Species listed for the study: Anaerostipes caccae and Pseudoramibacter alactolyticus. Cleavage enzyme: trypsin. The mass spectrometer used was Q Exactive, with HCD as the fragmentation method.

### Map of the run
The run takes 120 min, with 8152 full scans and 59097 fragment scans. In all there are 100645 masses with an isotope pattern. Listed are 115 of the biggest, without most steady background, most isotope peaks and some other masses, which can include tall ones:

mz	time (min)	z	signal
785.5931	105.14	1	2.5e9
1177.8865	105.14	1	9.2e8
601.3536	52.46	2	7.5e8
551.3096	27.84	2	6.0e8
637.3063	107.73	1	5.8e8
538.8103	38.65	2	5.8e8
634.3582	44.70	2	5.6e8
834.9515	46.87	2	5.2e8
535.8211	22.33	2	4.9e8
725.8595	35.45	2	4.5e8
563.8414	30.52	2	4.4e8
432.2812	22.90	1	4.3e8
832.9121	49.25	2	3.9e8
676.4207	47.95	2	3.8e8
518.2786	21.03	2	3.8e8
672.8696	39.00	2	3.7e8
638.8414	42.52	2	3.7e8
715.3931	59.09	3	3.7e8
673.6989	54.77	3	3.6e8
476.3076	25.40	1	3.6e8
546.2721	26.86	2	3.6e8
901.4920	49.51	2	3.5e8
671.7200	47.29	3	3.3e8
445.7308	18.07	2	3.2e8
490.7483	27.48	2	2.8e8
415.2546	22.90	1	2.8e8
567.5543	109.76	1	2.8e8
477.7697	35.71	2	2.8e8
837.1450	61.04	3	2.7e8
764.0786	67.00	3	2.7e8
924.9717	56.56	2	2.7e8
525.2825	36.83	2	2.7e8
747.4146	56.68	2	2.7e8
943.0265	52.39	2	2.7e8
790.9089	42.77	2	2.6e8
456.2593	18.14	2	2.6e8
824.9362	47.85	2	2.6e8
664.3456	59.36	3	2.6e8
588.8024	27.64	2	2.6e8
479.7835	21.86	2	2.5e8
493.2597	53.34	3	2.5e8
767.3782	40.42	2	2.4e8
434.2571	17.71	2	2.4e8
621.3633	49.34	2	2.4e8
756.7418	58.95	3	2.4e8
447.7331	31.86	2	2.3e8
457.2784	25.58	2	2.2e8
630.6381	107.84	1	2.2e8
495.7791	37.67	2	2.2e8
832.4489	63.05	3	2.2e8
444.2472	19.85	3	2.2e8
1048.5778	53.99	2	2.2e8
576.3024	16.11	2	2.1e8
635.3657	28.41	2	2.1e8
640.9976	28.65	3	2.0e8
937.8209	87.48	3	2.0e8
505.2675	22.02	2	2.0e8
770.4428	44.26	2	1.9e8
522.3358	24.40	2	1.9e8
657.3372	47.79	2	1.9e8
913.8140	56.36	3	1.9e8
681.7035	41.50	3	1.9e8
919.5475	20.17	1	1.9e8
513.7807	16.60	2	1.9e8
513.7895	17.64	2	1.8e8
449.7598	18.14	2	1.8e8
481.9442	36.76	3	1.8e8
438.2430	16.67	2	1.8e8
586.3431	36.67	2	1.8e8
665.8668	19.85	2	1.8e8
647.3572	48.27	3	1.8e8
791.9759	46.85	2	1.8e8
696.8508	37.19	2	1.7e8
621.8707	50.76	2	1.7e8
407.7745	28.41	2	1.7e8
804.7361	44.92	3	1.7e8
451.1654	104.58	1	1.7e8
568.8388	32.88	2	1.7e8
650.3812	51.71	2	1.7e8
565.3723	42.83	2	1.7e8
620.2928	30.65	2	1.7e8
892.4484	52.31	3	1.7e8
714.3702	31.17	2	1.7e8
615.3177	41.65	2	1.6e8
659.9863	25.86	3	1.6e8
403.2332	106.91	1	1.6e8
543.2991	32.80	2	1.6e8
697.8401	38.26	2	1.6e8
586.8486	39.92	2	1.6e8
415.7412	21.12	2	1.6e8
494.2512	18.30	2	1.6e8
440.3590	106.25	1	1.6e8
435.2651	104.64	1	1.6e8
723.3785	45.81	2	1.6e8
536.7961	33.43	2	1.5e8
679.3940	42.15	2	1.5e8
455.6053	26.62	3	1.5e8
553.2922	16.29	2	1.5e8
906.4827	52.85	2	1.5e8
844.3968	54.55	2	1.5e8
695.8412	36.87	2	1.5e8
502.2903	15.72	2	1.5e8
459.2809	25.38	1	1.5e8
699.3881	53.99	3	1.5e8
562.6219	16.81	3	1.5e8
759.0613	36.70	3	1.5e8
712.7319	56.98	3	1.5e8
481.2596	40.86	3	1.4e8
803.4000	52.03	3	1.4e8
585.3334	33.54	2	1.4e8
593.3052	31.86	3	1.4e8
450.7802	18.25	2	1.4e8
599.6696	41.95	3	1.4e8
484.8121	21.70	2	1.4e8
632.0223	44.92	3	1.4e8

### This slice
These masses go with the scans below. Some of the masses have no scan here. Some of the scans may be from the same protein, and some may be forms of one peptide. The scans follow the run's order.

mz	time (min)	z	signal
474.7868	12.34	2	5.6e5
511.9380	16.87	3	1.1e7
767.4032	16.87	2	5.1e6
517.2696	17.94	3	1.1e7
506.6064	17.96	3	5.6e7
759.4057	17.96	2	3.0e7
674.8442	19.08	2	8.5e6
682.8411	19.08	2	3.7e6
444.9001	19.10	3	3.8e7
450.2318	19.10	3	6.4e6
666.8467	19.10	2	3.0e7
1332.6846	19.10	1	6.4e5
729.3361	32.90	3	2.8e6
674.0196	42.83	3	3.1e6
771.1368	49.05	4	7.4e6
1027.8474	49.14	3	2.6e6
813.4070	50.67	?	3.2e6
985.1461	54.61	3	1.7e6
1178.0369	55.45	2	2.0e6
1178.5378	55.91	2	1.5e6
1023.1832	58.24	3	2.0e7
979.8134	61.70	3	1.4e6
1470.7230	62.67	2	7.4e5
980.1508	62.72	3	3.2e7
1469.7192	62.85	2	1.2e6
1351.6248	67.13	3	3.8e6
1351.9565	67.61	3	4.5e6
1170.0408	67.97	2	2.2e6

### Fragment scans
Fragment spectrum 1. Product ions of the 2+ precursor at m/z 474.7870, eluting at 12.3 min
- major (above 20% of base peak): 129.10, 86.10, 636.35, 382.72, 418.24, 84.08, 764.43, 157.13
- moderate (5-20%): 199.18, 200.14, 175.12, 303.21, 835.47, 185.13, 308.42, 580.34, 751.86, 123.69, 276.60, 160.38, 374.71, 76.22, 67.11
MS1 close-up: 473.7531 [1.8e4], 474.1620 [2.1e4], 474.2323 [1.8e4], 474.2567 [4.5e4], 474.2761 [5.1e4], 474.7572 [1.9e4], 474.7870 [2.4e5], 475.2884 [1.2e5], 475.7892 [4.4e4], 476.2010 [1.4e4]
Best match: IAKGFEKR
Assignment confidence: very high
Protein: 3-hydroxybutyryl-CoA dehydrogenase (ANACAC_00254, B0M9N2, Anaerostipes caccae)
Labelled peaks: 175.12 (y1 +R), 303.21 (y2 +K), 636.35 (y5 +GFE), 764.43 (y6 +K), 382.72 (y6++), 835.47 (y7 +A), 418.24 (y7++), 185.13 (b2 +IA), 157.13 (a2), 200.14 (int(AK)), 84.08 (immonium K-NH3), 86.10 (immonium L/I)

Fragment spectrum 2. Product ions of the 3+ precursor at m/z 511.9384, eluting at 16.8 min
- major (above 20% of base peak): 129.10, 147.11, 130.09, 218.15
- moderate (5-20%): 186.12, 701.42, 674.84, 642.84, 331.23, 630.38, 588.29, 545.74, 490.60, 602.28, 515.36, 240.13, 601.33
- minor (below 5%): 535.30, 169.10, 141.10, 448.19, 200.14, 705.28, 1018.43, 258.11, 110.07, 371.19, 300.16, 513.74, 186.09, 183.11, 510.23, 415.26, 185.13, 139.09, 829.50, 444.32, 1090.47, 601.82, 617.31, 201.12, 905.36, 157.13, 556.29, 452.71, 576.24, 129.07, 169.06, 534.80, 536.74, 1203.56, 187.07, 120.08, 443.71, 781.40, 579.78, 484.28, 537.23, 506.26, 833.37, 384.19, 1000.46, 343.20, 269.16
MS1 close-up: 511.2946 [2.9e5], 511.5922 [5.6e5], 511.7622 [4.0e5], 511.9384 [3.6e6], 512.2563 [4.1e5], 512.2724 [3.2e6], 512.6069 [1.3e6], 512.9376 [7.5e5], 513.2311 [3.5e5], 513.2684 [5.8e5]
Best match: GKM(+15.99)DQEKADAILAK
Assignment confidence: very high
Protein: 3-hydroxybutyryl-CoA dehydrogenase (ANACAC_00254, B0M9N2, Anaerostipes caccae)
Labelled peaks: 147.11 (y1 +K), 218.15 (y2 +A), 331.23 (y3 +L), 444.32 (y4 +I), 515.36 (y5 +A), 630.38 (y6 +D), 701.42 (y7 +A), 415.26 (y8++ +K), 601.33 (y11++ +DQE), 674.84 (y12++ +M(+15.99)), 186.12 (b2 +GK), 448.19 (b4 +M(+15.99)D), 576.24 (b5 +Q), 705.28 (b6 +E), 452.71 (b8++ +KA), 510.23 (b9++ +D), 545.74 (b10++ +A), 1203.56 (b11 +I), 602.28 (b11++), 129.10 (y1-H2O), 130.09 (y1-NH3), 200.14 (y2-H2O), 201.12 (y2-NH3), 534.80 (y10-H2O++), 535.30 (y10-NH3++), 642.84 (y12-CH4SO++), 169.10 (b2-NH3), 269.16 (b3-CH4SO), 384.19 (b4-CH4SO), 443.71 (b8-H2O++), 536.74 (b10-H2O++), 537.23 (b10-NH3++), 490.60 (prec-CH4SO+++), 506.26 (prec-NH3+++), 157.13 (int(AI-CO)), 185.13 (int(AI)), 187.07 (int(AD)), 258.11 (int(QE)), 300.16 (int(DAI)), 371.19 (int(ADAI))

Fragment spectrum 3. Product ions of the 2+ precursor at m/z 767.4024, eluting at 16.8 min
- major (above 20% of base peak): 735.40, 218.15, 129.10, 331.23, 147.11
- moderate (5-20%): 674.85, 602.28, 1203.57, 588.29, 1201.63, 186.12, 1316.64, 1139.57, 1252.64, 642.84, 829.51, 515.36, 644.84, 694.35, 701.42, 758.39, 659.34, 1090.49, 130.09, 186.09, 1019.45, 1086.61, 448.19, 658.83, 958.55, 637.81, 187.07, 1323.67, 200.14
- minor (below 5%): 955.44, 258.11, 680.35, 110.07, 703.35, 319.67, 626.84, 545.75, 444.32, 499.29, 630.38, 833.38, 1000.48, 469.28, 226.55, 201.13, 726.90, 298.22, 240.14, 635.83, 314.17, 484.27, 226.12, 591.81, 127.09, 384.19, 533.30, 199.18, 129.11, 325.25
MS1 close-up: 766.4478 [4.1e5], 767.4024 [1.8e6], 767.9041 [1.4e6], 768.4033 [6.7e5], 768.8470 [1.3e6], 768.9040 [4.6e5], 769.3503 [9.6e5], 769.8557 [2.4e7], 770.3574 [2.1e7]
The same neutral mass as scan 2, in a different charge state and at about the same time. Shared peaks include scan 2's y1, y2, y3, y4, y5, y6, y7 and y12++.
Best match: GKM(+15.99)DQEKADAILAK
Assignment confidence: very high
Protein: 3-hydroxybutyryl-CoA dehydrogenase (ANACAC_00254, B0M9N2, Anaerostipes caccae)
Labelled peaks: 147.11 (y1 +K), 218.15 (y2 +A), 331.23 (y3 +L), 444.32 (y4 +I), 515.36 (y5 +A), 630.38 (y6 +D), 701.42 (y7 +A), 829.51 (y8 +K), 958.55 (y9 +E), 1086.61 (y10 +Q), 1201.63 (y11 +D), 674.85 (y12++ +M(+15.99)), 186.12 (b2 +GK), 448.19 (b4 +M(+15.99)D), 833.38 (b7 +QEK), 1019.45 (b9 +AD), 1090.49 (b10 +A), 545.75 (b10++), 1203.57 (b11 +I), 602.28 (b11++), 1316.64 (b12 +L), 658.83 (b12++), 694.35 (b13++ +A), 129.10 (y1-H2O), 130.09 (y1-NH3), 200.14 (y2-H2O), 201.13 (y2-NH3), 642.84 (y12-CH4SO++), 955.44 (b9-CH4SO), 1139.57 (b11-CH4SO), 735.40 (prec-CH4SO++), 758.39 (prec-H2O++), 187.07 (int(AD)), 258.11 (int(QE)), 659.34 (b12++ isotope)

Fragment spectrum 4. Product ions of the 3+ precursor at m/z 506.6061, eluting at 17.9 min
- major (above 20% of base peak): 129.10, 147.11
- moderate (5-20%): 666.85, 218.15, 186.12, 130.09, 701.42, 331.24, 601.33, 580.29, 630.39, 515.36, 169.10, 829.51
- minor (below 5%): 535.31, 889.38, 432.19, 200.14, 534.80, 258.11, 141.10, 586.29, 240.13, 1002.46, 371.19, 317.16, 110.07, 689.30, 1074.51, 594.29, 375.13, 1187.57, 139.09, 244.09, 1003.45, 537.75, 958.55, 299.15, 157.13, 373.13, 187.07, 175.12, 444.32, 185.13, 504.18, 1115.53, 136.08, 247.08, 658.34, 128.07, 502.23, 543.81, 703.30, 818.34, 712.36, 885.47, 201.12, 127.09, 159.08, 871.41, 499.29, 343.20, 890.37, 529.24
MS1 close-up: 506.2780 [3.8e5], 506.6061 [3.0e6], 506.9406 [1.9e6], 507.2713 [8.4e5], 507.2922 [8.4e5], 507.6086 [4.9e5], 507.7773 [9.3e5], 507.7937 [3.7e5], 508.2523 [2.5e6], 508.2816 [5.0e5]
Against scan 3, this peptide measures about 15.99 Da lighter. Shared peaks include that scan's y2, y3, y4, y5, y6, y7, y8 and y9. Shifted by that mass, divided by the ion's charge: scan 3's b4 to 432.19, b9 to 1003.45, b10 to 1074.51, b10++ to 537.75, b11 to 1187.57.
Best match: GKMDQEKADAILAK
Assignment confidence: very high
Protein: 3-hydroxybutyryl-CoA dehydrogenase (ANACAC_00254, B0M9N2, Anaerostipes caccae)
Labelled peaks: 147.11 (y1 +K), 218.15 (y2 +A), 331.24 (y3 +L), 444.32 (y4 +I), 515.36 (y5 +A), 630.39 (y6 +D), 701.42 (y7 +A), 829.51 (y8 +K), 958.55 (y9 +E), 543.81 (y10++ +Q), 601.33 (y11++ +D), 666.85 (y12++ +M), 186.12 (b2 +GK), 317.16 (b3 +M), 432.19 (b4 +D), 689.30 (b6 +QE), 1003.45 (b9 +KAD), 502.23 (b9++), 1074.51 (b10 +A), 537.75 (b10++), 1187.57 (b11 +I), 594.29 (b11++), 129.10 (y1-H2O), 130.09 (y1-NH3), 200.14 (y2-H2O), 201.12 (y2-NH3), 534.80 (y10-H2O++), 535.31 (y10-NH3++), 658.34 (y12-NH3++), 169.10 (b2-NH3), 299.15 (b3-H2O), 871.41 (b8-NH3), 529.24 (b10-NH3++), 157.13 (int(AI-CO)), 159.08 (int(AD-CO)), 185.13 (int(AI)), 187.07 (int(AD)), 244.09 (int(DQ)), 247.08 (int(MD)), 258.11 (int(QE)), 371.19 (int(ADAI)), 373.13 (int(DQE)), 375.13 (int(MDQ)), 504.18 (int(MDQE))

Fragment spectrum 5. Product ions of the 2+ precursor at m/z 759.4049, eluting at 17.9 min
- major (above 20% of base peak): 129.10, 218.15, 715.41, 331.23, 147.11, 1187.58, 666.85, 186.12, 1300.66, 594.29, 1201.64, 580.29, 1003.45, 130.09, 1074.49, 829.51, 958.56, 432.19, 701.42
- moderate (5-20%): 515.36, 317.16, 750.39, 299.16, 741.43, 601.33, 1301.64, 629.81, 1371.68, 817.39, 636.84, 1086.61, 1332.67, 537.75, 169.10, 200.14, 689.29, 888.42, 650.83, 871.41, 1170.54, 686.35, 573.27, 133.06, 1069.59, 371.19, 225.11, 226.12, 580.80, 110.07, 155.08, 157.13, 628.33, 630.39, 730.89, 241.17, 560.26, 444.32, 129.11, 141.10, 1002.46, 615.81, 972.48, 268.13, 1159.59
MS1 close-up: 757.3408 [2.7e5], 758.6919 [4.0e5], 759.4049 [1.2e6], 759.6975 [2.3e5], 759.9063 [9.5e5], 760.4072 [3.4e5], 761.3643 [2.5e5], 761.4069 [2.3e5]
The same neutral mass as scan 4, at another charge and at about the same time. Recurring here: that scan's y4, y5, y6, y7, y8, y9, y11++ and y12++.
Best match: GKMDQEKADAILAK
Assignment confidence: very high
Protein: 3-hydroxybutyryl-CoA dehydrogenase (ANACAC_00254, B0M9N2, Anaerostipes caccae)
Labelled peaks: 147.11 (y1 +K), 218.15 (y2 +A), 331.23 (y3 +L), 444.32 (y4 +I), 515.36 (y5 +A), 630.39 (y6 +D), 701.42 (y7 +A), 829.51 (y8 +K), 958.56 (y9 +E), 1086.61 (y10 +Q), 1201.64 (y11 +D), 601.33 (y11++), 1332.67 (y12 +M), 666.85 (y12++), 730.89 (y13++ +K), 186.12 (b2 +GK), 317.16 (b3 +M), 432.19 (b4 +D), 560.26 (b5 +Q), 689.29 (b6 +E), 817.39 (b7 +K), 888.42 (b8 +A), 1003.45 (b9 +D), 1074.49 (b10 +A), 537.75 (b10++), 1187.58 (b11 +I), 594.29 (b11++), 1300.66 (b12 +L), 650.83 (b12++), 1371.68 (b13 +A), 686.35 (b13++), 129.10 (y1-H2O), 130.09 (y1-NH3), 200.14 (y2-H2O), 1069.59 (y10-NH3), 169.10 (b2-NH3), 299.16 (b3-H2O), 871.41 (b8-NH3), 1170.54 (b11-NH3), 750.39 (prec-H2O++), 371.19 (int(ADAI))

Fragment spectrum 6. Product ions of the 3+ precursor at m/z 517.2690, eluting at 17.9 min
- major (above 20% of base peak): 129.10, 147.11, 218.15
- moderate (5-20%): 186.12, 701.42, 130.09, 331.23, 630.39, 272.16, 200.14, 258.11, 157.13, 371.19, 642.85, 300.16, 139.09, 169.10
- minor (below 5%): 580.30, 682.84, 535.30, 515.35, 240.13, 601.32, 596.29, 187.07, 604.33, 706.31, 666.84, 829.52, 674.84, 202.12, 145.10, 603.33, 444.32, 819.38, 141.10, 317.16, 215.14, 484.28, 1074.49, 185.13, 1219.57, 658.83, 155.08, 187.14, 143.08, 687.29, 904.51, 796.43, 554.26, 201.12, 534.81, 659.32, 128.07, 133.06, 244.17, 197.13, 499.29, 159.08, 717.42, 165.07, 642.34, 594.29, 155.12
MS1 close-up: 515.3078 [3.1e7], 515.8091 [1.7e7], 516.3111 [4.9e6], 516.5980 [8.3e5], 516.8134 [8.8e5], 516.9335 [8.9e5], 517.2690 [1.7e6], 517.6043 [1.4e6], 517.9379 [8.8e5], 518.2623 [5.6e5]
Relative to scan 4, this peptide measures about 31.99 Da heavier. The peaks in common include scan 4's y2, y3, y4, y5, y6, y7, y8 and y11++. Moved by the same mass, divided by the ion's charge: that scan's b11 to 1219.57, y12++ to 682.84.
Best match: GKM(+31.99)DQEKADAILAK
Assignment confidence: moderate
Protein: 3-hydroxybutyryl-CoA dehydrogenase (ANACAC_00254, B0M9N2, Anaerostipes caccae), if the peptide is right
Labelled peaks: 147.11 (y1 +K), 218.15 (y2 +A), 331.23 (y3 +L), 444.32 (y4 +I), 515.35 (y5 +A), 630.39 (y6 +D), 701.42 (y7 +A), 829.52 (y8 +K), 601.32 (y11++ +DQE), 682.84 (y12++ +M(+31.99)), 186.12 (b2 +GK), 1219.57 (b11), 666.84 (b12++ +L), 129.10 (y1-H2O), 130.09 (y1-NH3), 200.14 (y2-H2O), 201.12 (y2-NH3), 534.81 (y10-H2O++), 535.30 (y10-NH3++), 169.10 (b2-NH3), 258.11 (int(ADA)), 300.16 (int(DAI)), 371.19 (int(ADAI))

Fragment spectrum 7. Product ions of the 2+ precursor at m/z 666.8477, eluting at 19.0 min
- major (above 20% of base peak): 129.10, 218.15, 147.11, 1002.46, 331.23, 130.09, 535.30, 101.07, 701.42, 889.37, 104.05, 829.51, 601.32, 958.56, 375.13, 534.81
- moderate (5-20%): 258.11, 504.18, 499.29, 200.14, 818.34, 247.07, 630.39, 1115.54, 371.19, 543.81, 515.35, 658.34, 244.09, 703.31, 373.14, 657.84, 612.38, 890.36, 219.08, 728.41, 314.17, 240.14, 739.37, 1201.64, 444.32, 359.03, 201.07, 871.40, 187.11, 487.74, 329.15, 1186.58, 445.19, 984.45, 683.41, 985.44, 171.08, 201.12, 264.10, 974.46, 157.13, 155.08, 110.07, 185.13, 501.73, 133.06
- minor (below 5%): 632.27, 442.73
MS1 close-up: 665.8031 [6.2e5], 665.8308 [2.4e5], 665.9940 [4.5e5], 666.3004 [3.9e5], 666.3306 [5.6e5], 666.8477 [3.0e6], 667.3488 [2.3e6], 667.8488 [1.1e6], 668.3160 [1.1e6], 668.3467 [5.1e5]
Against scan 5, the neutral mass is about 185.11 Da lighter. The peaks in common include scan 5's y4, y5, y6, y7, y8, y9, y11 and y11++. Shifted by that mass: scan 5's b4 to 247.07 (b2 here), b6 to 504.18 (b4 here), b7 to 632.27 (b5 here), b8 to 703.31 (b6 here), b9 to 818.34 (b7 here).
Best match: MDQEKADAILAK
Assignment confidence: very high
Protein: 3-hydroxybutyryl-CoA dehydrogenase (ANACAC_00254, B0M9N2, Anaerostipes caccae)
Labelled peaks: 147.11 (y1 +K), 218.15 (y2 +A), 331.23 (y3 +L), 444.32 (y4 +I), 515.35 (y5 +A), 630.39 (y6 +D), 701.42 (y7 +A), 829.51 (y8 +K), 958.56 (y9 +E), 543.81 (y10++ +Q), 1201.64 (y11 +D), 601.32 (y11++), 247.07 (b2 +MD), 375.13 (b3 +Q), 504.18 (b4 +E), 632.27 (b5 +K), 703.31 (b6 +A), 818.34 (b7 +D), 889.37 (b8 +A), 445.19 (b8++), 1002.46 (b9 +I), 501.73 (b9++), 1115.54 (b10 +L), 1186.58 (b11 +A), 129.10 (y1-H2O), 130.09 (y1-NH3), 200.14 (y2-H2O), 201.12 (y2-NH3), 612.38 (y6-H2O), 683.41 (y7-H2O), 534.81 (y10-H2O++), 535.30 (y10-NH3++), 984.45 (b9-H2O), 219.08 (a2), 974.46 (a9), 657.84 (prec-H2O++), 658.34 (prec-NH3++), 157.13 (int(AI-CO)), 185.13 (int(AI)), 244.09 (int(DQ)), 258.11 (int(QE)), 371.19 (int(ADAI)), 373.14 (int(DQE)), 101.07 (immonium Q), 104.05 (immonium M)

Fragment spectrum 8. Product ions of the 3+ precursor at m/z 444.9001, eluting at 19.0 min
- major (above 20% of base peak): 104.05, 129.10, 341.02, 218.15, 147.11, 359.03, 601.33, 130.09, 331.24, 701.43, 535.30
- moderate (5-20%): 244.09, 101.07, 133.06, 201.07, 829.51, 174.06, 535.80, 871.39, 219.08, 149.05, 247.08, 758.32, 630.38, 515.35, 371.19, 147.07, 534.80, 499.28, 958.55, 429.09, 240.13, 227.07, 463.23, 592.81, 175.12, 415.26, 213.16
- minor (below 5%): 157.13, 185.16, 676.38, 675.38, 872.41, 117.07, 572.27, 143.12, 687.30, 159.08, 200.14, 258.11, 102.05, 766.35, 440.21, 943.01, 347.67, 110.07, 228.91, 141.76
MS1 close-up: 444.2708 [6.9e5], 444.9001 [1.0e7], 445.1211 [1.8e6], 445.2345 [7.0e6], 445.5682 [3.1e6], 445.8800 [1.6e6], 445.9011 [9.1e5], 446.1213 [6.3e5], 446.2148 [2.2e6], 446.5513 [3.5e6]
The same neutral mass as scan 7, in a different charge state and at about the same time. Recurring here: that scan's y2, y3, y5, y6, y7, y8, y9 and y11++.
Best match: MDQEKADAILAK
Assignment confidence: very high
Protein: 3-hydroxybutyryl-CoA dehydrogenase (ANACAC_00254, B0M9N2, Anaerostipes caccae)
Labelled peaks: 147.11 (y1 +K), 218.15 (y2 +A), 331.24 (y3 +L), 515.35 (y5 +AI), 630.38 (y6 +D), 701.43 (y7 +A), 829.51 (y8 +K), 415.26 (y8++), 958.55 (y9 +E), 601.33 (y11++ +DQ), 247.08 (b2 +MD), 129.10 (y1-H2O), 130.09 (y1-NH3), 200.14 (y2-H2O), 534.80 (y10-H2O++), 535.30 (y10-NH3++), 592.81 (y11-NH3++), 219.08 (a2), 244.09 (int(DQ)), 258.11 (int(QE)), 371.19 (int(ADAI)), 101.07 (immonium Q), 102.05 (immonium E), 104.05 (immonium M)

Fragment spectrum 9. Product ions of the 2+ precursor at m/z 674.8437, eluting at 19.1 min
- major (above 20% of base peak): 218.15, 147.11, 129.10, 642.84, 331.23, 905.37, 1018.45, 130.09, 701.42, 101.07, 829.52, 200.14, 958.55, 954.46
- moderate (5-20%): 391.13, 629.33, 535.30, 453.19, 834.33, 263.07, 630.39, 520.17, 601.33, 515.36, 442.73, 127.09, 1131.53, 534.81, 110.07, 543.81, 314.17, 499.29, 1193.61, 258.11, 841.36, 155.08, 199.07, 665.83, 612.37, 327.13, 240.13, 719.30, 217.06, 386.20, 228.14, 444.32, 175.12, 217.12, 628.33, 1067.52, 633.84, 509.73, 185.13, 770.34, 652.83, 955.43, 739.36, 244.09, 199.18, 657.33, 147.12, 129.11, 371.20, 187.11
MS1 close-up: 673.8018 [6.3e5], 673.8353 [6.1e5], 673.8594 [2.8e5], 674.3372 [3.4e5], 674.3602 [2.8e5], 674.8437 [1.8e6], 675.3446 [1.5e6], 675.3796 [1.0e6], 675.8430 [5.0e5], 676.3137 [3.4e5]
Compared with scan 7, the neutral mass is about 15.99 Da heavier. The peaks in common include that scan's y3, y4, y5, y7, y8, y9, y10++ and y11++. Moved by the same mass: scan 7's b2 to 263.07, b3 to 391.13, b4 to 520.17, b6 to 719.30, b7 to 834.33.
Best match: M(+15.99)DQEKADAILAK
Assignment confidence: very high
Protein: 3-hydroxybutyryl-CoA dehydrogenase (ANACAC_00254, B0M9N2, Anaerostipes caccae)
Labelled peaks: 147.11 (y1 +K), 218.15 (y2 +A), 331.23 (y3 +L), 444.32 (y4 +I), 515.36 (y5 +A), 701.42 (y7 +AD), 829.52 (y8 +K), 958.55 (y9 +E), 543.81 (y10++ +Q), 601.33 (y11++ +D), 263.07 (b2 +M(+15.99)D), 391.13 (b3 +Q), 520.17 (b4 +E), 719.30 (b6 +KA), 834.33 (b7 +D), 905.37 (b8 +A), 453.19 (b8++), 1018.45 (b9 +I), 509.73 (b9++), 1131.53 (b10 +L), 129.10 (y1-H2O), 130.09 (y1-NH3), 200.14 (y2-H2O), 612.37 (y6-H2O), 534.81 (y10-H2O++), 535.30 (y10-NH3++), 199.07 (b2-CH4SO), 327.13 (b3-CH4SO), 770.34 (b7-CH4SO), 954.46 (b9-CH4SO), 642.84 (prec-CH4SO++), 665.83 (prec-H2O++), 185.13 (int(AI)), 244.09 (int(DQ)), 258.11 (int(QE)), 371.20 (int(ADAI)), 386.20 (int(QEK)), 101.07 (immonium Q)

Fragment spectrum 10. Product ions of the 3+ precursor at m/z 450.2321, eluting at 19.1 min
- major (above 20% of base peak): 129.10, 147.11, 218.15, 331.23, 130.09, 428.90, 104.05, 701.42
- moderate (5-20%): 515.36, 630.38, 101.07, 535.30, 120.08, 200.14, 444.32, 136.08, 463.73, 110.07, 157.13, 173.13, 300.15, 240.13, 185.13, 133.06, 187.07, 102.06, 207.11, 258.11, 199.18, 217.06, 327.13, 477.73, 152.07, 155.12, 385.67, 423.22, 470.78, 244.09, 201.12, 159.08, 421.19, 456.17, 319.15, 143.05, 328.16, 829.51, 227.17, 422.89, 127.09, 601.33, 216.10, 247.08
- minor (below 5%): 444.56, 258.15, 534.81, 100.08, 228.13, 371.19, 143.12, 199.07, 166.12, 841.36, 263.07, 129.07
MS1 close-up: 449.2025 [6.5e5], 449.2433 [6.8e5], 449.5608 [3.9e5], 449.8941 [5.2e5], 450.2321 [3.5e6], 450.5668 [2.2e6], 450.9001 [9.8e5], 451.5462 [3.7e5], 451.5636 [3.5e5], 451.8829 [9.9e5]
Same neutral mass as scan 9, at another charge and at about the same time. Shared peaks include scan 9's y1, y2, y3, y4, y5, y7, y8 and y11++.
Best match: M(+15.99)DQEKADAILAK
Assignment confidence: very high
Protein: 3-hydroxybutyryl-CoA dehydrogenase (ANACAC_00254, B0M9N2, Anaerostipes caccae)
Labelled peaks: 147.11 (y1 +K), 218.15 (y2 +A), 331.23 (y3 +L), 166.12 (y3++), 444.32 (y4 +I), 515.36 (y5 +A), 630.38 (y6 +D), 701.42 (y7 +A), 829.51 (y8 +K), 601.33 (y11++ +DQE), 263.07 (b2 +M(+15.99)D), 129.10 (y1-H2O), 130.09 (y1-NH3), 200.14 (y2-H2O), 201.12 (y2-NH3), 470.78 (y9-H2O++), 534.81 (y10-H2O++), 535.30 (y10-NH3++), 199.07 (b2-CH4SO), 327.13 (b3-CH4SO), 428.90 (prec-CH4SO+++), 444.56 (prec-NH3+++), 157.13 (int(AI-CO)), 159.08 (int(AD-CO)), 185.13 (int(AI)), 187.07 (int(AD)), 199.18 (int(IL-CO)), 216.10 (int(DQ-CO)), 227.17 (int(IL)), 240.13 (int(EK-H2O)), 244.09 (int(DQ)), 258.11 (int(QE)), 258.15 (int(EK)), 300.15 (int(DAI)), 371.19 (int(ADAI)), 101.07 (immonium Q), 102.06 (immonium E), 104.05 (immonium M)

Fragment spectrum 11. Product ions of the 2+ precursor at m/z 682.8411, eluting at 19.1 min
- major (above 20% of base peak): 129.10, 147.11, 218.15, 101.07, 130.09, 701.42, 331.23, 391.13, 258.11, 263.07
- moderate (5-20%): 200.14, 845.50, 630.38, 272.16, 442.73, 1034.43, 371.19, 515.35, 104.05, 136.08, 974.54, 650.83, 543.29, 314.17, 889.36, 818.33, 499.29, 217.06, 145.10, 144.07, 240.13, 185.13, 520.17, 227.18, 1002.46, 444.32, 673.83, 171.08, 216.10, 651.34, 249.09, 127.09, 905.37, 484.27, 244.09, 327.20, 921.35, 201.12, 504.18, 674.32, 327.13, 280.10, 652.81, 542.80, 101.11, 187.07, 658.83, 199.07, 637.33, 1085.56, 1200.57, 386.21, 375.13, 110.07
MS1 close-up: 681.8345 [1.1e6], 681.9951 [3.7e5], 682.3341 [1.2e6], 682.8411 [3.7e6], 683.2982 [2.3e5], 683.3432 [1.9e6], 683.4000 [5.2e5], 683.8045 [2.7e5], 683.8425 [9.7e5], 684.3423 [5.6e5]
Best match: no peptide assigned

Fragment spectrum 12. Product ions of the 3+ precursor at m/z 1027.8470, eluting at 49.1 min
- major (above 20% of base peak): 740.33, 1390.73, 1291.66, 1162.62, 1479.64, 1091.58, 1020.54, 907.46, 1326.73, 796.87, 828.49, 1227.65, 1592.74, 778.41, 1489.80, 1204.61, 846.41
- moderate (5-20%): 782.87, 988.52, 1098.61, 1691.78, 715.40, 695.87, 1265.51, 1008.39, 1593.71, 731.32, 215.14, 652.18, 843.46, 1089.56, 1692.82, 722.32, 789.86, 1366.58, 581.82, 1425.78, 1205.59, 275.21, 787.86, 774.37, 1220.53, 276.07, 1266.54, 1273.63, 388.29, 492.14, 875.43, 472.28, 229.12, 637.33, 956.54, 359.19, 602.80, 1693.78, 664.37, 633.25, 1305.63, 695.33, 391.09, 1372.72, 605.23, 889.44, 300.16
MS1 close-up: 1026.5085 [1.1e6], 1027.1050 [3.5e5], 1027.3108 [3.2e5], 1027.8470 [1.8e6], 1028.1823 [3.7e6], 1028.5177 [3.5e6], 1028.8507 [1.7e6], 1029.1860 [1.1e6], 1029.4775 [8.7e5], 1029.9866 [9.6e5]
Best match: ITTGVKDIC(+57.02)TDC(+57.02)DLVVEAAIENM(+15.99)EIKK
Assignment confidence: very high
Protein: 3-hydroxybutyryl-CoA dehydrogenase (ANACAC_00254, B0M9N2, Anaerostipes caccae)
Labelled peaks: 275.21 (y2 +KK), 388.29 (y3 +I), 664.37 (y5 +M(+15.99)E), 778.41 (y6 +N), 907.46 (y7 +E), 1020.54 (y8 +I), 1091.58 (y9 +A), 1162.62 (y10 +A), 581.82 (y10++), 1291.66 (y11 +E), 1390.73 (y12 +V), 695.87 (y12++), 1489.80 (y13 +V), 1305.63 (y22++), 215.14 (b2 +IT), 472.28 (b5 +TGV), 715.40 (b7 +KD), 828.49 (b8 +I), 988.52 (b9 +C(+57.02)), 1089.56 (b10 +T), 1204.61 (b11 +D), 602.80 (b11++), 1479.64 (b13 +C(+57.02)D), 740.33 (b13++), 1592.74 (b14 +L), 796.87 (b14++), 1691.78 (b15 +V), 846.41 (b15++), 843.46 (y7-CH4SO), 889.44 (y7-H2O), 1098.61 (y10-CH4SO), 1227.65 (y11-CH4SO), 1273.63 (y11-H2O), 637.33 (y11-H2O++), 1326.73 (y12-CH4SO), 1372.72 (y12-H2O), 731.32 (b13-H2O++), 787.86 (b14-H2O++), 229.12 (int(DI)), 276.07 (int(DC(+57.02))), 300.16 (int(VEA)), 359.19 (int(TTGV)), 492.14 (int(TDC(+57.02)D))

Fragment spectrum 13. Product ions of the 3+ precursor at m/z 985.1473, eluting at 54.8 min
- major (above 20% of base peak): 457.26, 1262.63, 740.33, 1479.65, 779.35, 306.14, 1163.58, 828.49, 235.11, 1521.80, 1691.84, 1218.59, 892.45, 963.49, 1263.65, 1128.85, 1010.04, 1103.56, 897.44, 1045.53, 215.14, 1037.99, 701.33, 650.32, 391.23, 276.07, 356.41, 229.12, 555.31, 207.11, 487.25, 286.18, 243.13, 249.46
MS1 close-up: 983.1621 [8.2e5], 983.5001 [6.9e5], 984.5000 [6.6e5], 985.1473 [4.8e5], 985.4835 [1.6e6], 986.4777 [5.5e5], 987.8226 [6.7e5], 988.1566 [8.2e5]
Relative to scan 12, the neutral mass is about 128.10 Da lighter. The peaks in common include that scan's b2, b8, b13 and b13++. Shifted by that mass: scan 12's y6 to 650.32 (y5 here), y7 to 779.35 (y6 here), y8 to 892.45 (y7 here), y9 to 963.49 (y8 here), y12 to 1262.63 (y11 here).
Best match: ITTGVKDIC(+57.02)TDC(+57.02)DLVVEAAIENM(+15.99)EIK
Assignment confidence: high
Protein: 3-hydroxybutyryl-CoA dehydrogenase (ANACAC_00254, B0M9N2, Anaerostipes caccae)
Labelled peaks: 650.32 (y5), 779.35 (y6 +E), 892.45 (y7 +I), 963.49 (y8 +A), 1163.58 (y10 +EA), 1262.63 (y11 +V), 215.14 (b2 +IT), 828.49 (b8), 1479.65 (b13), 740.33 (b13++)

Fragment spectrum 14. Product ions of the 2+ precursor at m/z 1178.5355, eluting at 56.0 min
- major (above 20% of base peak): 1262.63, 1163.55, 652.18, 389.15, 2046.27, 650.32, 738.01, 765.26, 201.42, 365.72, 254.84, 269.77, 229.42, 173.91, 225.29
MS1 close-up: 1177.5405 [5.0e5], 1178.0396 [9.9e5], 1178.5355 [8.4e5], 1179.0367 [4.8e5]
Best match: DIC(+57.02)TDC(+57.02)DLVVEAAIENM(+15.99)EIK via the M+2 peak
Assignment confidence: high
Protein: 3-hydroxybutyryl-CoA dehydrogenase (ANACAC_00254, B0M9N2, Anaerostipes caccae)
Labelled peaks: 650.32 (y5), 1163.55 (y10), 1262.63 (y11 +V), 389.15 (b3 +DIC(+57.02)), 765.26 (b6 +TDC(+57.02))

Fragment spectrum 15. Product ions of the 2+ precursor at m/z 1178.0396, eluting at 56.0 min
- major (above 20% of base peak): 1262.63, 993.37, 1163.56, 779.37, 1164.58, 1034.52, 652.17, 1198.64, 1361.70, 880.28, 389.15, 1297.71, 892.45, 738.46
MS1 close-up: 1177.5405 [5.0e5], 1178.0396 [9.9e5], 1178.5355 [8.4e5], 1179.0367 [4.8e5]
Best match: DIC(+57.02)TDC(+57.02)DLVVEAAIENM(+15.99)EIK via the M+1 peak
Assignment confidence: high
Protein: 3-hydroxybutyryl-CoA dehydrogenase (ANACAC_00254, B0M9N2, Anaerostipes caccae)
Labelled peaks: 779.37 (y6), 892.45 (y7 +I), 1034.52 (y9 +AA), 1163.56 (y10 +E), 1262.63 (y11 +V), 1361.70 (y12 +V), 389.15 (b3 +DIC(+57.02)), 880.28 (b7), 993.37 (b8 +L), 1198.64 (y11-CH4SO), 1297.71 (y12-CH4SO)

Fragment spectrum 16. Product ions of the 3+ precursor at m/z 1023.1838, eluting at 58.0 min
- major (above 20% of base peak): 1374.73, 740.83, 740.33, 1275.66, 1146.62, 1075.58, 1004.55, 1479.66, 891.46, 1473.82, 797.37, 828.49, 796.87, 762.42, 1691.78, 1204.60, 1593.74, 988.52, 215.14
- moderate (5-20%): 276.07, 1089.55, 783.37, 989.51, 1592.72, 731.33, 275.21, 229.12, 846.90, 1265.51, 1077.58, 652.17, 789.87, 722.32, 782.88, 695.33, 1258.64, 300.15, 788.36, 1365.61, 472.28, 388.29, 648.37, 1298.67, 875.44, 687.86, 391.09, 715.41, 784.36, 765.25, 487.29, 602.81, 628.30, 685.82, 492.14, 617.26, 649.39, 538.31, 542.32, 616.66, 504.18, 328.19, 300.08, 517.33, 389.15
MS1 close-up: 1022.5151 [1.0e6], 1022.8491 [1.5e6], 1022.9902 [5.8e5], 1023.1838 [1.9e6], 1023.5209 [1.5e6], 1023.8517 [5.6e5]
Best match: ITTGVKDIC(+57.02)TDC(+57.02)DLVVEAAIENMEIKK via the M+2 peak
Assignment confidence: very high
Protein: 3-hydroxybutyryl-CoA dehydrogenase (ANACAC_00254, B0M9N2, Anaerostipes caccae)
Labelled peaks: 275.21 (y2 +KK), 388.29 (y3 +I), 517.33 (y4 +E), 648.37 (y5 +M), 762.42 (y6 +N), 891.46 (y7 +E), 1004.55 (y8 +I), 1075.58 (y9 +A), 1146.62 (y10 +A), 1275.66 (y11 +E), 1374.73 (y12 +V), 687.86 (y12++), 1473.82 (y13 +V), 215.14 (b2 +IT), 472.28 (b5 +TGV), 715.41 (b7 +KD), 828.49 (b8 +I), 988.52 (b9 +C(+57.02)), 1089.55 (b10 +T), 1204.60 (b11 +D), 602.81 (b11++), 1479.66 (b13 +C(+57.02)D), 740.33 (b13++), 1592.72 (b14 +L), 796.87 (b14++), 1691.78 (b15 +V), 1258.64 (y11-NH3), 731.33 (b13-H2O++), 788.36 (b14-NH3++), 229.12 (int(DI)), 276.07 (int(DC(+57.02))), 300.15 (int(VEA)), 328.19 (int(DLV)), 389.15 (int(DIC(+57.02))), 391.09 (int(DC(+57.02)D)), 492.14 (int(TDC(+57.02)D)), 504.18 (int(DC(+57.02)DL)), 740.83 (b13++ isotope), 797.37 (b14++ isotope)

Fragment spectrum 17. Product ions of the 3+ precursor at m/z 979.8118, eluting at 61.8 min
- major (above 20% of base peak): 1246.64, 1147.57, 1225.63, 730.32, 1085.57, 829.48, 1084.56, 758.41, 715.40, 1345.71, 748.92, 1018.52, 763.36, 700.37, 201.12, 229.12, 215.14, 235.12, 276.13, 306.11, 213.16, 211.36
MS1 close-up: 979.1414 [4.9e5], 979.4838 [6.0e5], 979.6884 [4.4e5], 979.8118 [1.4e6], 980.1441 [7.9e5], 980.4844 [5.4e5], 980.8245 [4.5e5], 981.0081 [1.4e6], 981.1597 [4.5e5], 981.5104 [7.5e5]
Relative to scan 13, this peptide measures about 16.01 Da lighter. The peaks in common include that scan's b2. Moved by the same mass: scan 13's y6 to 763.36, y10 to 1147.57, y11 to 1246.64.
Best match: ITTGVKDIC(+57.02)TDC(+57.02)DLVVEAAIENMEIK
Assignment confidence: high
Protein: 3-hydroxybutyryl-CoA dehydrogenase (ANACAC_00254, B0M9N2, Anaerostipes caccae)
Labelled peaks: 763.36 (y6), 1018.52 (y9 +AAI), 1147.57 (y10 +E), 1246.64 (y11 +V), 1345.71 (y12 +V), 215.14 (b2 +IT), 715.40 (b7)

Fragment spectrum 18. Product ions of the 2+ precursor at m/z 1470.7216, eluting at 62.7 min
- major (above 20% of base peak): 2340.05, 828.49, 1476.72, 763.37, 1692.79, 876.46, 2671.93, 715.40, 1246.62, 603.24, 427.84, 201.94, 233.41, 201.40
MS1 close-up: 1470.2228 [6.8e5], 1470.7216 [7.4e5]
Best match: ITTGVKDIC(+57.02)TDC(+57.02)DLVVEAAIENMEIK via the M+3 peak
Assignment confidence: low
Protein: 3-hydroxybutyryl-CoA dehydrogenase (ANACAC_00254, B0M9N2, Anaerostipes caccae), if the peptide is right
Labelled peaks: 763.37 (y6), 876.46 (y7 +I), 1246.62 (y11), 715.40 (b7), 828.49 (b8 +I)

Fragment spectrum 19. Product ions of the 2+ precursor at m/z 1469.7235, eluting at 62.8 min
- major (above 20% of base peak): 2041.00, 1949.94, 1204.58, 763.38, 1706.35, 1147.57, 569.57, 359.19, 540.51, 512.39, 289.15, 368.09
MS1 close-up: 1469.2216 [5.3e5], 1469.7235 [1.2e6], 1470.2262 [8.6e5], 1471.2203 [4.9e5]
Best match: ITTGVKDIC(+57.02)TDC(+57.02)DLVVEAAIENMEIK via the M+1 peak
Assignment confidence: low
Protein: 3-hydroxybutyryl-CoA dehydrogenase (ANACAC_00254, B0M9N2, Anaerostipes caccae), if the peptide is right
Labelled peaks: 763.38 (y6), 1147.57 (y10), 1949.94 (y17), 1204.58 (b11), 359.19 (int(TTGV))

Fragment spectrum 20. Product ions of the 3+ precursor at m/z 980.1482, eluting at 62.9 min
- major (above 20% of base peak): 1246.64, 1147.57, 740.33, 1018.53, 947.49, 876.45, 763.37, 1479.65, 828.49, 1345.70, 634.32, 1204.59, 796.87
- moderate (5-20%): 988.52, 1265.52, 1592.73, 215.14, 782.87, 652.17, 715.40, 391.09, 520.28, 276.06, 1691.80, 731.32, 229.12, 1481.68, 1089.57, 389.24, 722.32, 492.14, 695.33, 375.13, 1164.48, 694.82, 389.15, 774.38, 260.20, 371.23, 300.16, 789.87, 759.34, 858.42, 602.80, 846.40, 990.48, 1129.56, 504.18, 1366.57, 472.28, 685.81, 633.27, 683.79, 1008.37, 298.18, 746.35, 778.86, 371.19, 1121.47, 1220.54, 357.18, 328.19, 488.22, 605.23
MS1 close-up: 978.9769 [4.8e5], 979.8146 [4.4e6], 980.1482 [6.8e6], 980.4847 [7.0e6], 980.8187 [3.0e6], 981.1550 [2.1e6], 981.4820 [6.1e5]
Best match: ITTGVKDIC(+57.02)TDC(+57.02)DLVVEAAIENMEIK via the M+1 peak
Assignment confidence: very high
Protein: 3-hydroxybutyryl-CoA dehydrogenase (ANACAC_00254, B0M9N2, Anaerostipes caccae)
Labelled peaks: 260.20 (y2 +IK), 389.24 (y3 +E), 520.28 (y4 +M), 634.32 (y5 +N), 763.37 (y6 +E), 876.45 (y7 +I), 947.49 (y8 +A), 1018.53 (y9 +A), 1147.57 (y10 +E), 1246.64 (y11 +V), 1345.70 (y12 +V), 215.14 (b2 +IT), 472.28 (b5 +TGV), 715.40 (b7 +KD), 828.49 (b8 +I), 988.52 (b9 +C(+57.02)), 1089.57 (b10 +T), 1204.59 (b11 +D), 602.80 (b11++), 1479.65 (b13 +C(+57.02)D), 740.33 (b13++), 1592.73 (b14 +L), 796.87 (b14++), 1691.80 (b15 +V), 846.40 (b15++), 371.23 (y3-H2O), 1129.56 (y10-H2O), 858.42 (y15-H2O++), 298.18 (b3-H2O), 731.32 (b13-H2O++), 229.12 (int(DI)), 276.06 (int(DC(+57.02))), 300.16 (int(VEA)), 328.19 (int(DLV)), 357.18 (int(IEN)), 371.19 (int(VEAA)), 375.13 (int(ENM)), 389.15 (int(DIC(+57.02))), 391.09 (int(DC(+57.02)D)), 488.22 (int(C(+57.02)DLV)), 492.14 (int(TDC(+57.02)D)), 504.18 (int(DC(+57.02)DL))

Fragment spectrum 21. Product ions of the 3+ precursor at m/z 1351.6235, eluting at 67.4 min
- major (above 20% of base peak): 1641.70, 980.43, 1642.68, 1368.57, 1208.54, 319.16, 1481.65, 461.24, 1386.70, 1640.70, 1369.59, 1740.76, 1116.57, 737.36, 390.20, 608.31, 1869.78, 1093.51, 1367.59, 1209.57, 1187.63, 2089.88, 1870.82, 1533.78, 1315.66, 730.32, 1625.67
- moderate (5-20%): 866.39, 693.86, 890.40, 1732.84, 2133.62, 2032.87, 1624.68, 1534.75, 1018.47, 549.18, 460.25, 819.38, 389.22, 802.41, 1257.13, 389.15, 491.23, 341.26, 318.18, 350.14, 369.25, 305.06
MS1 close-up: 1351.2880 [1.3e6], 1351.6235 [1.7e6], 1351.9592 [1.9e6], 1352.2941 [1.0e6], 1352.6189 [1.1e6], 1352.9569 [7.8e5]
Best match: VGVIGAGTM(+15.99)GSGIAQAFAQTEGYEVC(+57.02)LC(+57.02)DINEEFAAN(+0.98)GK via the M+1 peak
Assignment confidence: high
Protein: 3-hydroxybutyryl-CoA dehydrogenase (ANACAC_00254, B0M9N2, Anaerostipes caccae)
Labelled peaks: 319.16 (y3 +N(+0.98)GK), 390.20 (y4 +A), 461.24 (y5 +A), 608.31 (y6 +F), 737.36 (y7 +E), 866.39 (y8 +E), 980.43 (y9 +N), 1093.51 (y10 +I), 1208.54 (y11 +D), 1368.57 (y12 +C(+57.02)), 1481.65 (y13 +L), 1641.70 (y14 +C(+57.02)), 1740.76 (y15 +V), 1869.78 (y16 +E), 2032.87 (y17 +Y), 2089.88 (y18 +G), 369.25 (b4), 802.41 (b9), 1116.57 (b13), 1187.63 (b14 +A), 1315.66 (b15 +Q), 1386.70 (b16 +A), 1533.78 (b17 +F), 1732.84 (b19 +AQ), 1624.68 (y14-NH3), 341.26 (a4), 549.18 (int(C(+57.02)LC(+57.02)D)), 1625.67 (y14-NH3 isotope)

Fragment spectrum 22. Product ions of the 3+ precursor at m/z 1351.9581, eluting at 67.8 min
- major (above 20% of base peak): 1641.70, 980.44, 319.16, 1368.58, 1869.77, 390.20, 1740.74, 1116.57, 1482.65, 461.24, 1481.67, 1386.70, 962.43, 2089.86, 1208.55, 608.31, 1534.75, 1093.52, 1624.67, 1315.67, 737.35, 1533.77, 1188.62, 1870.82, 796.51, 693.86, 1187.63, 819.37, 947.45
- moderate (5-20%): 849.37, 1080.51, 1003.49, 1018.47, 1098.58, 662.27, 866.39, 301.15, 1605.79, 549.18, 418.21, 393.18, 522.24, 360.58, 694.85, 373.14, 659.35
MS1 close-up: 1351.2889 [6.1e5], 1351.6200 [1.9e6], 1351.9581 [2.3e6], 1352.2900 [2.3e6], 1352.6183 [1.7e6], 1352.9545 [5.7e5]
Best match: VGVIGAGTM(+15.99)GSGIAQAFAQTEGYEVC(+57.02)LC(+57.02)DINEEFAAN(+0.98)GK via the M+2 peak
Assignment confidence: moderate
Protein: 3-hydroxybutyryl-CoA dehydrogenase (ANACAC_00254, B0M9N2, Anaerostipes caccae), if the peptide is right
Labelled peaks: 319.16 (y3 +N(+0.98)GK), 390.20 (y4 +A), 461.24 (y5 +A), 608.31 (y6 +F), 737.35 (y7 +E), 866.39 (y8 +E), 980.44 (y9 +N), 1093.52 (y10 +I), 1208.55 (y11 +D), 1368.58 (y12 +C(+57.02)), 1481.67 (y13 +L), 1641.70 (y14 +C(+57.02)), 1740.74 (y15 +V), 1869.77 (y16 +E), 2089.86 (y18 +GY), 1003.49 (b12), 1116.57 (b13 +I), 1187.63 (b14 +A), 1315.67 (b15 +Q), 1386.70 (b16 +A), 1533.77 (b17 +F), 301.15 (y3-H2O), 849.37 (y8-NH3), 962.43 (y9-H2O), 1624.67 (y14-NH3), 1098.58 (b13-H2O), 373.14 (int(NEE)), 418.21 (int(AQAF)), 549.18 (int(C(+57.02)LC(+57.02)D))

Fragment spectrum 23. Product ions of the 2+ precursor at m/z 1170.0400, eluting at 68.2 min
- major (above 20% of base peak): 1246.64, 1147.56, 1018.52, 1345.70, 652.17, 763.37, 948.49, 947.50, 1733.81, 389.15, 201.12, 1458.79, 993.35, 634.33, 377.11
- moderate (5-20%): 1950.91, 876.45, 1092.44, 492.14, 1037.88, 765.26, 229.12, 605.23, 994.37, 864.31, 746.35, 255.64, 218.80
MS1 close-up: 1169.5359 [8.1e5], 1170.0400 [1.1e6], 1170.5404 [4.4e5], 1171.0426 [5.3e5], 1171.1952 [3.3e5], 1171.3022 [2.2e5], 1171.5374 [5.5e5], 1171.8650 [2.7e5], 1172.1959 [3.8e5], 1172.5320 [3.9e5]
Best match: DIC(+57.02)TDC(+57.02)DLVVEAAIENMEIK via the M+1 peak
Assignment confidence: very high
Protein: 3-hydroxybutyryl-CoA dehydrogenase (ANACAC_00254, B0M9N2, Anaerostipes caccae)
Labelled peaks: 634.33 (y5), 763.37 (y6 +E), 876.45 (y7 +I), 947.50 (y8 +A), 1018.52 (y9 +A), 1147.56 (y10 +E), 1246.64 (y11 +V), 1345.70 (y12 +V), 1458.79 (y13 +L), 229.12 (b2 +DI), 389.15 (b3 +C(+57.02)), 605.23 (b5 +TD), 765.26 (b6 +C(+57.02)), 993.35 (b8 +DL), 1092.44 (b9 +V), 201.12 (a2), 377.11 (int(C(+57.02)TD)), 492.14 (int(TDC(+57.02)D))

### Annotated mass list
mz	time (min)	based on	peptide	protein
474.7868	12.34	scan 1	IAKGFEKR	3-hydroxybutyryl-CoA dehydrogenase (B0M9N2)
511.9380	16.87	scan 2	GKM(+15.99)DQEKADAILAK	3-hydroxybutyryl-CoA dehydrogenase (B0M9N2)
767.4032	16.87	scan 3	GKM(+15.99)DQEKADAILAK	3-hydroxybutyryl-CoA dehydrogenase (B0M9N2)
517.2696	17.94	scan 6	GKM(+31.99)DQEKADAILAK (uncertain)	3-hydroxybutyryl-CoA dehydrogenase (B0M9N2), if the peptide is right
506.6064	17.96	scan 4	GKMDQEKADAILAK	3-hydroxybutyryl-CoA dehydrogenase (B0M9N2)
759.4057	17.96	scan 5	GKMDQEKADAILAK	3-hydroxybutyryl-CoA dehydrogenase (B0M9N2)
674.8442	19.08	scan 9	M(+15.99)DQEKADAILAK	3-hydroxybutyryl-CoA dehydrogenase (B0M9N2)
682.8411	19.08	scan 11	unlabelled	-
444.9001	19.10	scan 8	MDQEKADAILAK	3-hydroxybutyryl-CoA dehydrogenase (B0M9N2)
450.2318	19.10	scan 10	M(+15.99)DQEKADAILAK	3-hydroxybutyryl-CoA dehydrogenase (B0M9N2)
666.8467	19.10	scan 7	MDQEKADAILAK	3-hydroxybutyryl-CoA dehydrogenase (B0M9N2)
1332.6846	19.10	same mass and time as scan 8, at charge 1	MDQEKADAILAK	3-hydroxybutyryl-CoA dehydrogenase (B0M9N2)
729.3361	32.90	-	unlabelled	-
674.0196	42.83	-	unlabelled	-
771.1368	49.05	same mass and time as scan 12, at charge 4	ITTGVKDIC(+57.02)TDC(+57.02)DLVVEAAIENM(+15.99)EIKK	3-hydroxybutyryl-CoA dehydrogenase (B0M9N2)
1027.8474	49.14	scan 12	ITTGVKDIC(+57.02)TDC(+57.02)DLVVEAAIENM(+15.99)EIKK	3-hydroxybutyryl-CoA dehydrogenase (B0M9N2)
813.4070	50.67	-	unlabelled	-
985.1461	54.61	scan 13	ITTGVKDIC(+57.02)TDC(+57.02)DLVVEAAIENM(+15.99)EIK	3-hydroxybutyryl-CoA dehydrogenase (B0M9N2)
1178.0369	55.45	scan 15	DIC(+57.02)TDC(+57.02)DLVVEAAIENM(+15.99)EIK via the M+1 peak	3-hydroxybutyryl-CoA dehydrogenase (B0M9N2)
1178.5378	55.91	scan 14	DIC(+57.02)TDC(+57.02)DLVVEAAIENM(+15.99)EIK via the M+2 peak	3-hydroxybutyryl-CoA dehydrogenase (B0M9N2)
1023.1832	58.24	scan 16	ITTGVKDIC(+57.02)TDC(+57.02)DLVVEAAIENMEIKK via the M+2 peak	3-hydroxybutyryl-CoA dehydrogenase (B0M9N2)
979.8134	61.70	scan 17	ITTGVKDIC(+57.02)TDC(+57.02)DLVVEAAIENMEIK	3-hydroxybutyryl-CoA dehydrogenase (B0M9N2)
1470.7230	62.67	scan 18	ITTGVKDIC(+57.02)TDC(+57.02)DLVVEAAIENMEIK via the M+3 peak (uncertain)	3-hydroxybutyryl-CoA dehydrogenase (B0M9N2), if the peptide is right
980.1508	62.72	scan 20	ITTGVKDIC(+57.02)TDC(+57.02)DLVVEAAIENMEIK via the M+1 peak	3-hydroxybutyryl-CoA dehydrogenase (B0M9N2)
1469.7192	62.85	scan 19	ITTGVKDIC(+57.02)TDC(+57.02)DLVVEAAIENMEIK via the M+1 peak (uncertain)	3-hydroxybutyryl-CoA dehydrogenase (B0M9N2), if the peptide is right
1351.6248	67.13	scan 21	VGVIGAGTM(+15.99)GSGIAQAFAQTEGYEVC(+57.02)LC(+57.02)DINEEFAAN(+0.98)GK via the M+1 peak	3-hydroxybutyryl-CoA dehydrogenase (B0M9N2)
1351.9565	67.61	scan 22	VGVIGAGTM(+15.99)GSGIAQAFAQTEGYEVC(+57.02)LC(+57.02)DINEEFAAN(+0.98)GK via the M+2 peak (uncertain)	3-hydroxybutyryl-CoA dehydrogenase (B0M9N2), if the peptide is right
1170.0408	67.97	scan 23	DIC(+57.02)TDC(+57.02)DLVVEAAIENMEIK via the M+1 peak	3-hydroxybutyryl-CoA dehydrogenase (B0M9N2)

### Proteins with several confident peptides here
- Scans 1, 2, 3, 4, 5, 7, 8, 9, 10, 12, 13, 14, 15, 16, 17, 20, 21 and 23: 7 peptides of 3-hydroxybutyryl-CoA dehydrogenase (ANACAC_00254, B0M9N2, Anaerostipes caccae). These scans cover residues 3-41, 44-51 and 55-95 of its 279 residues. Scans 6, 18, 19 and 22 may belong here too.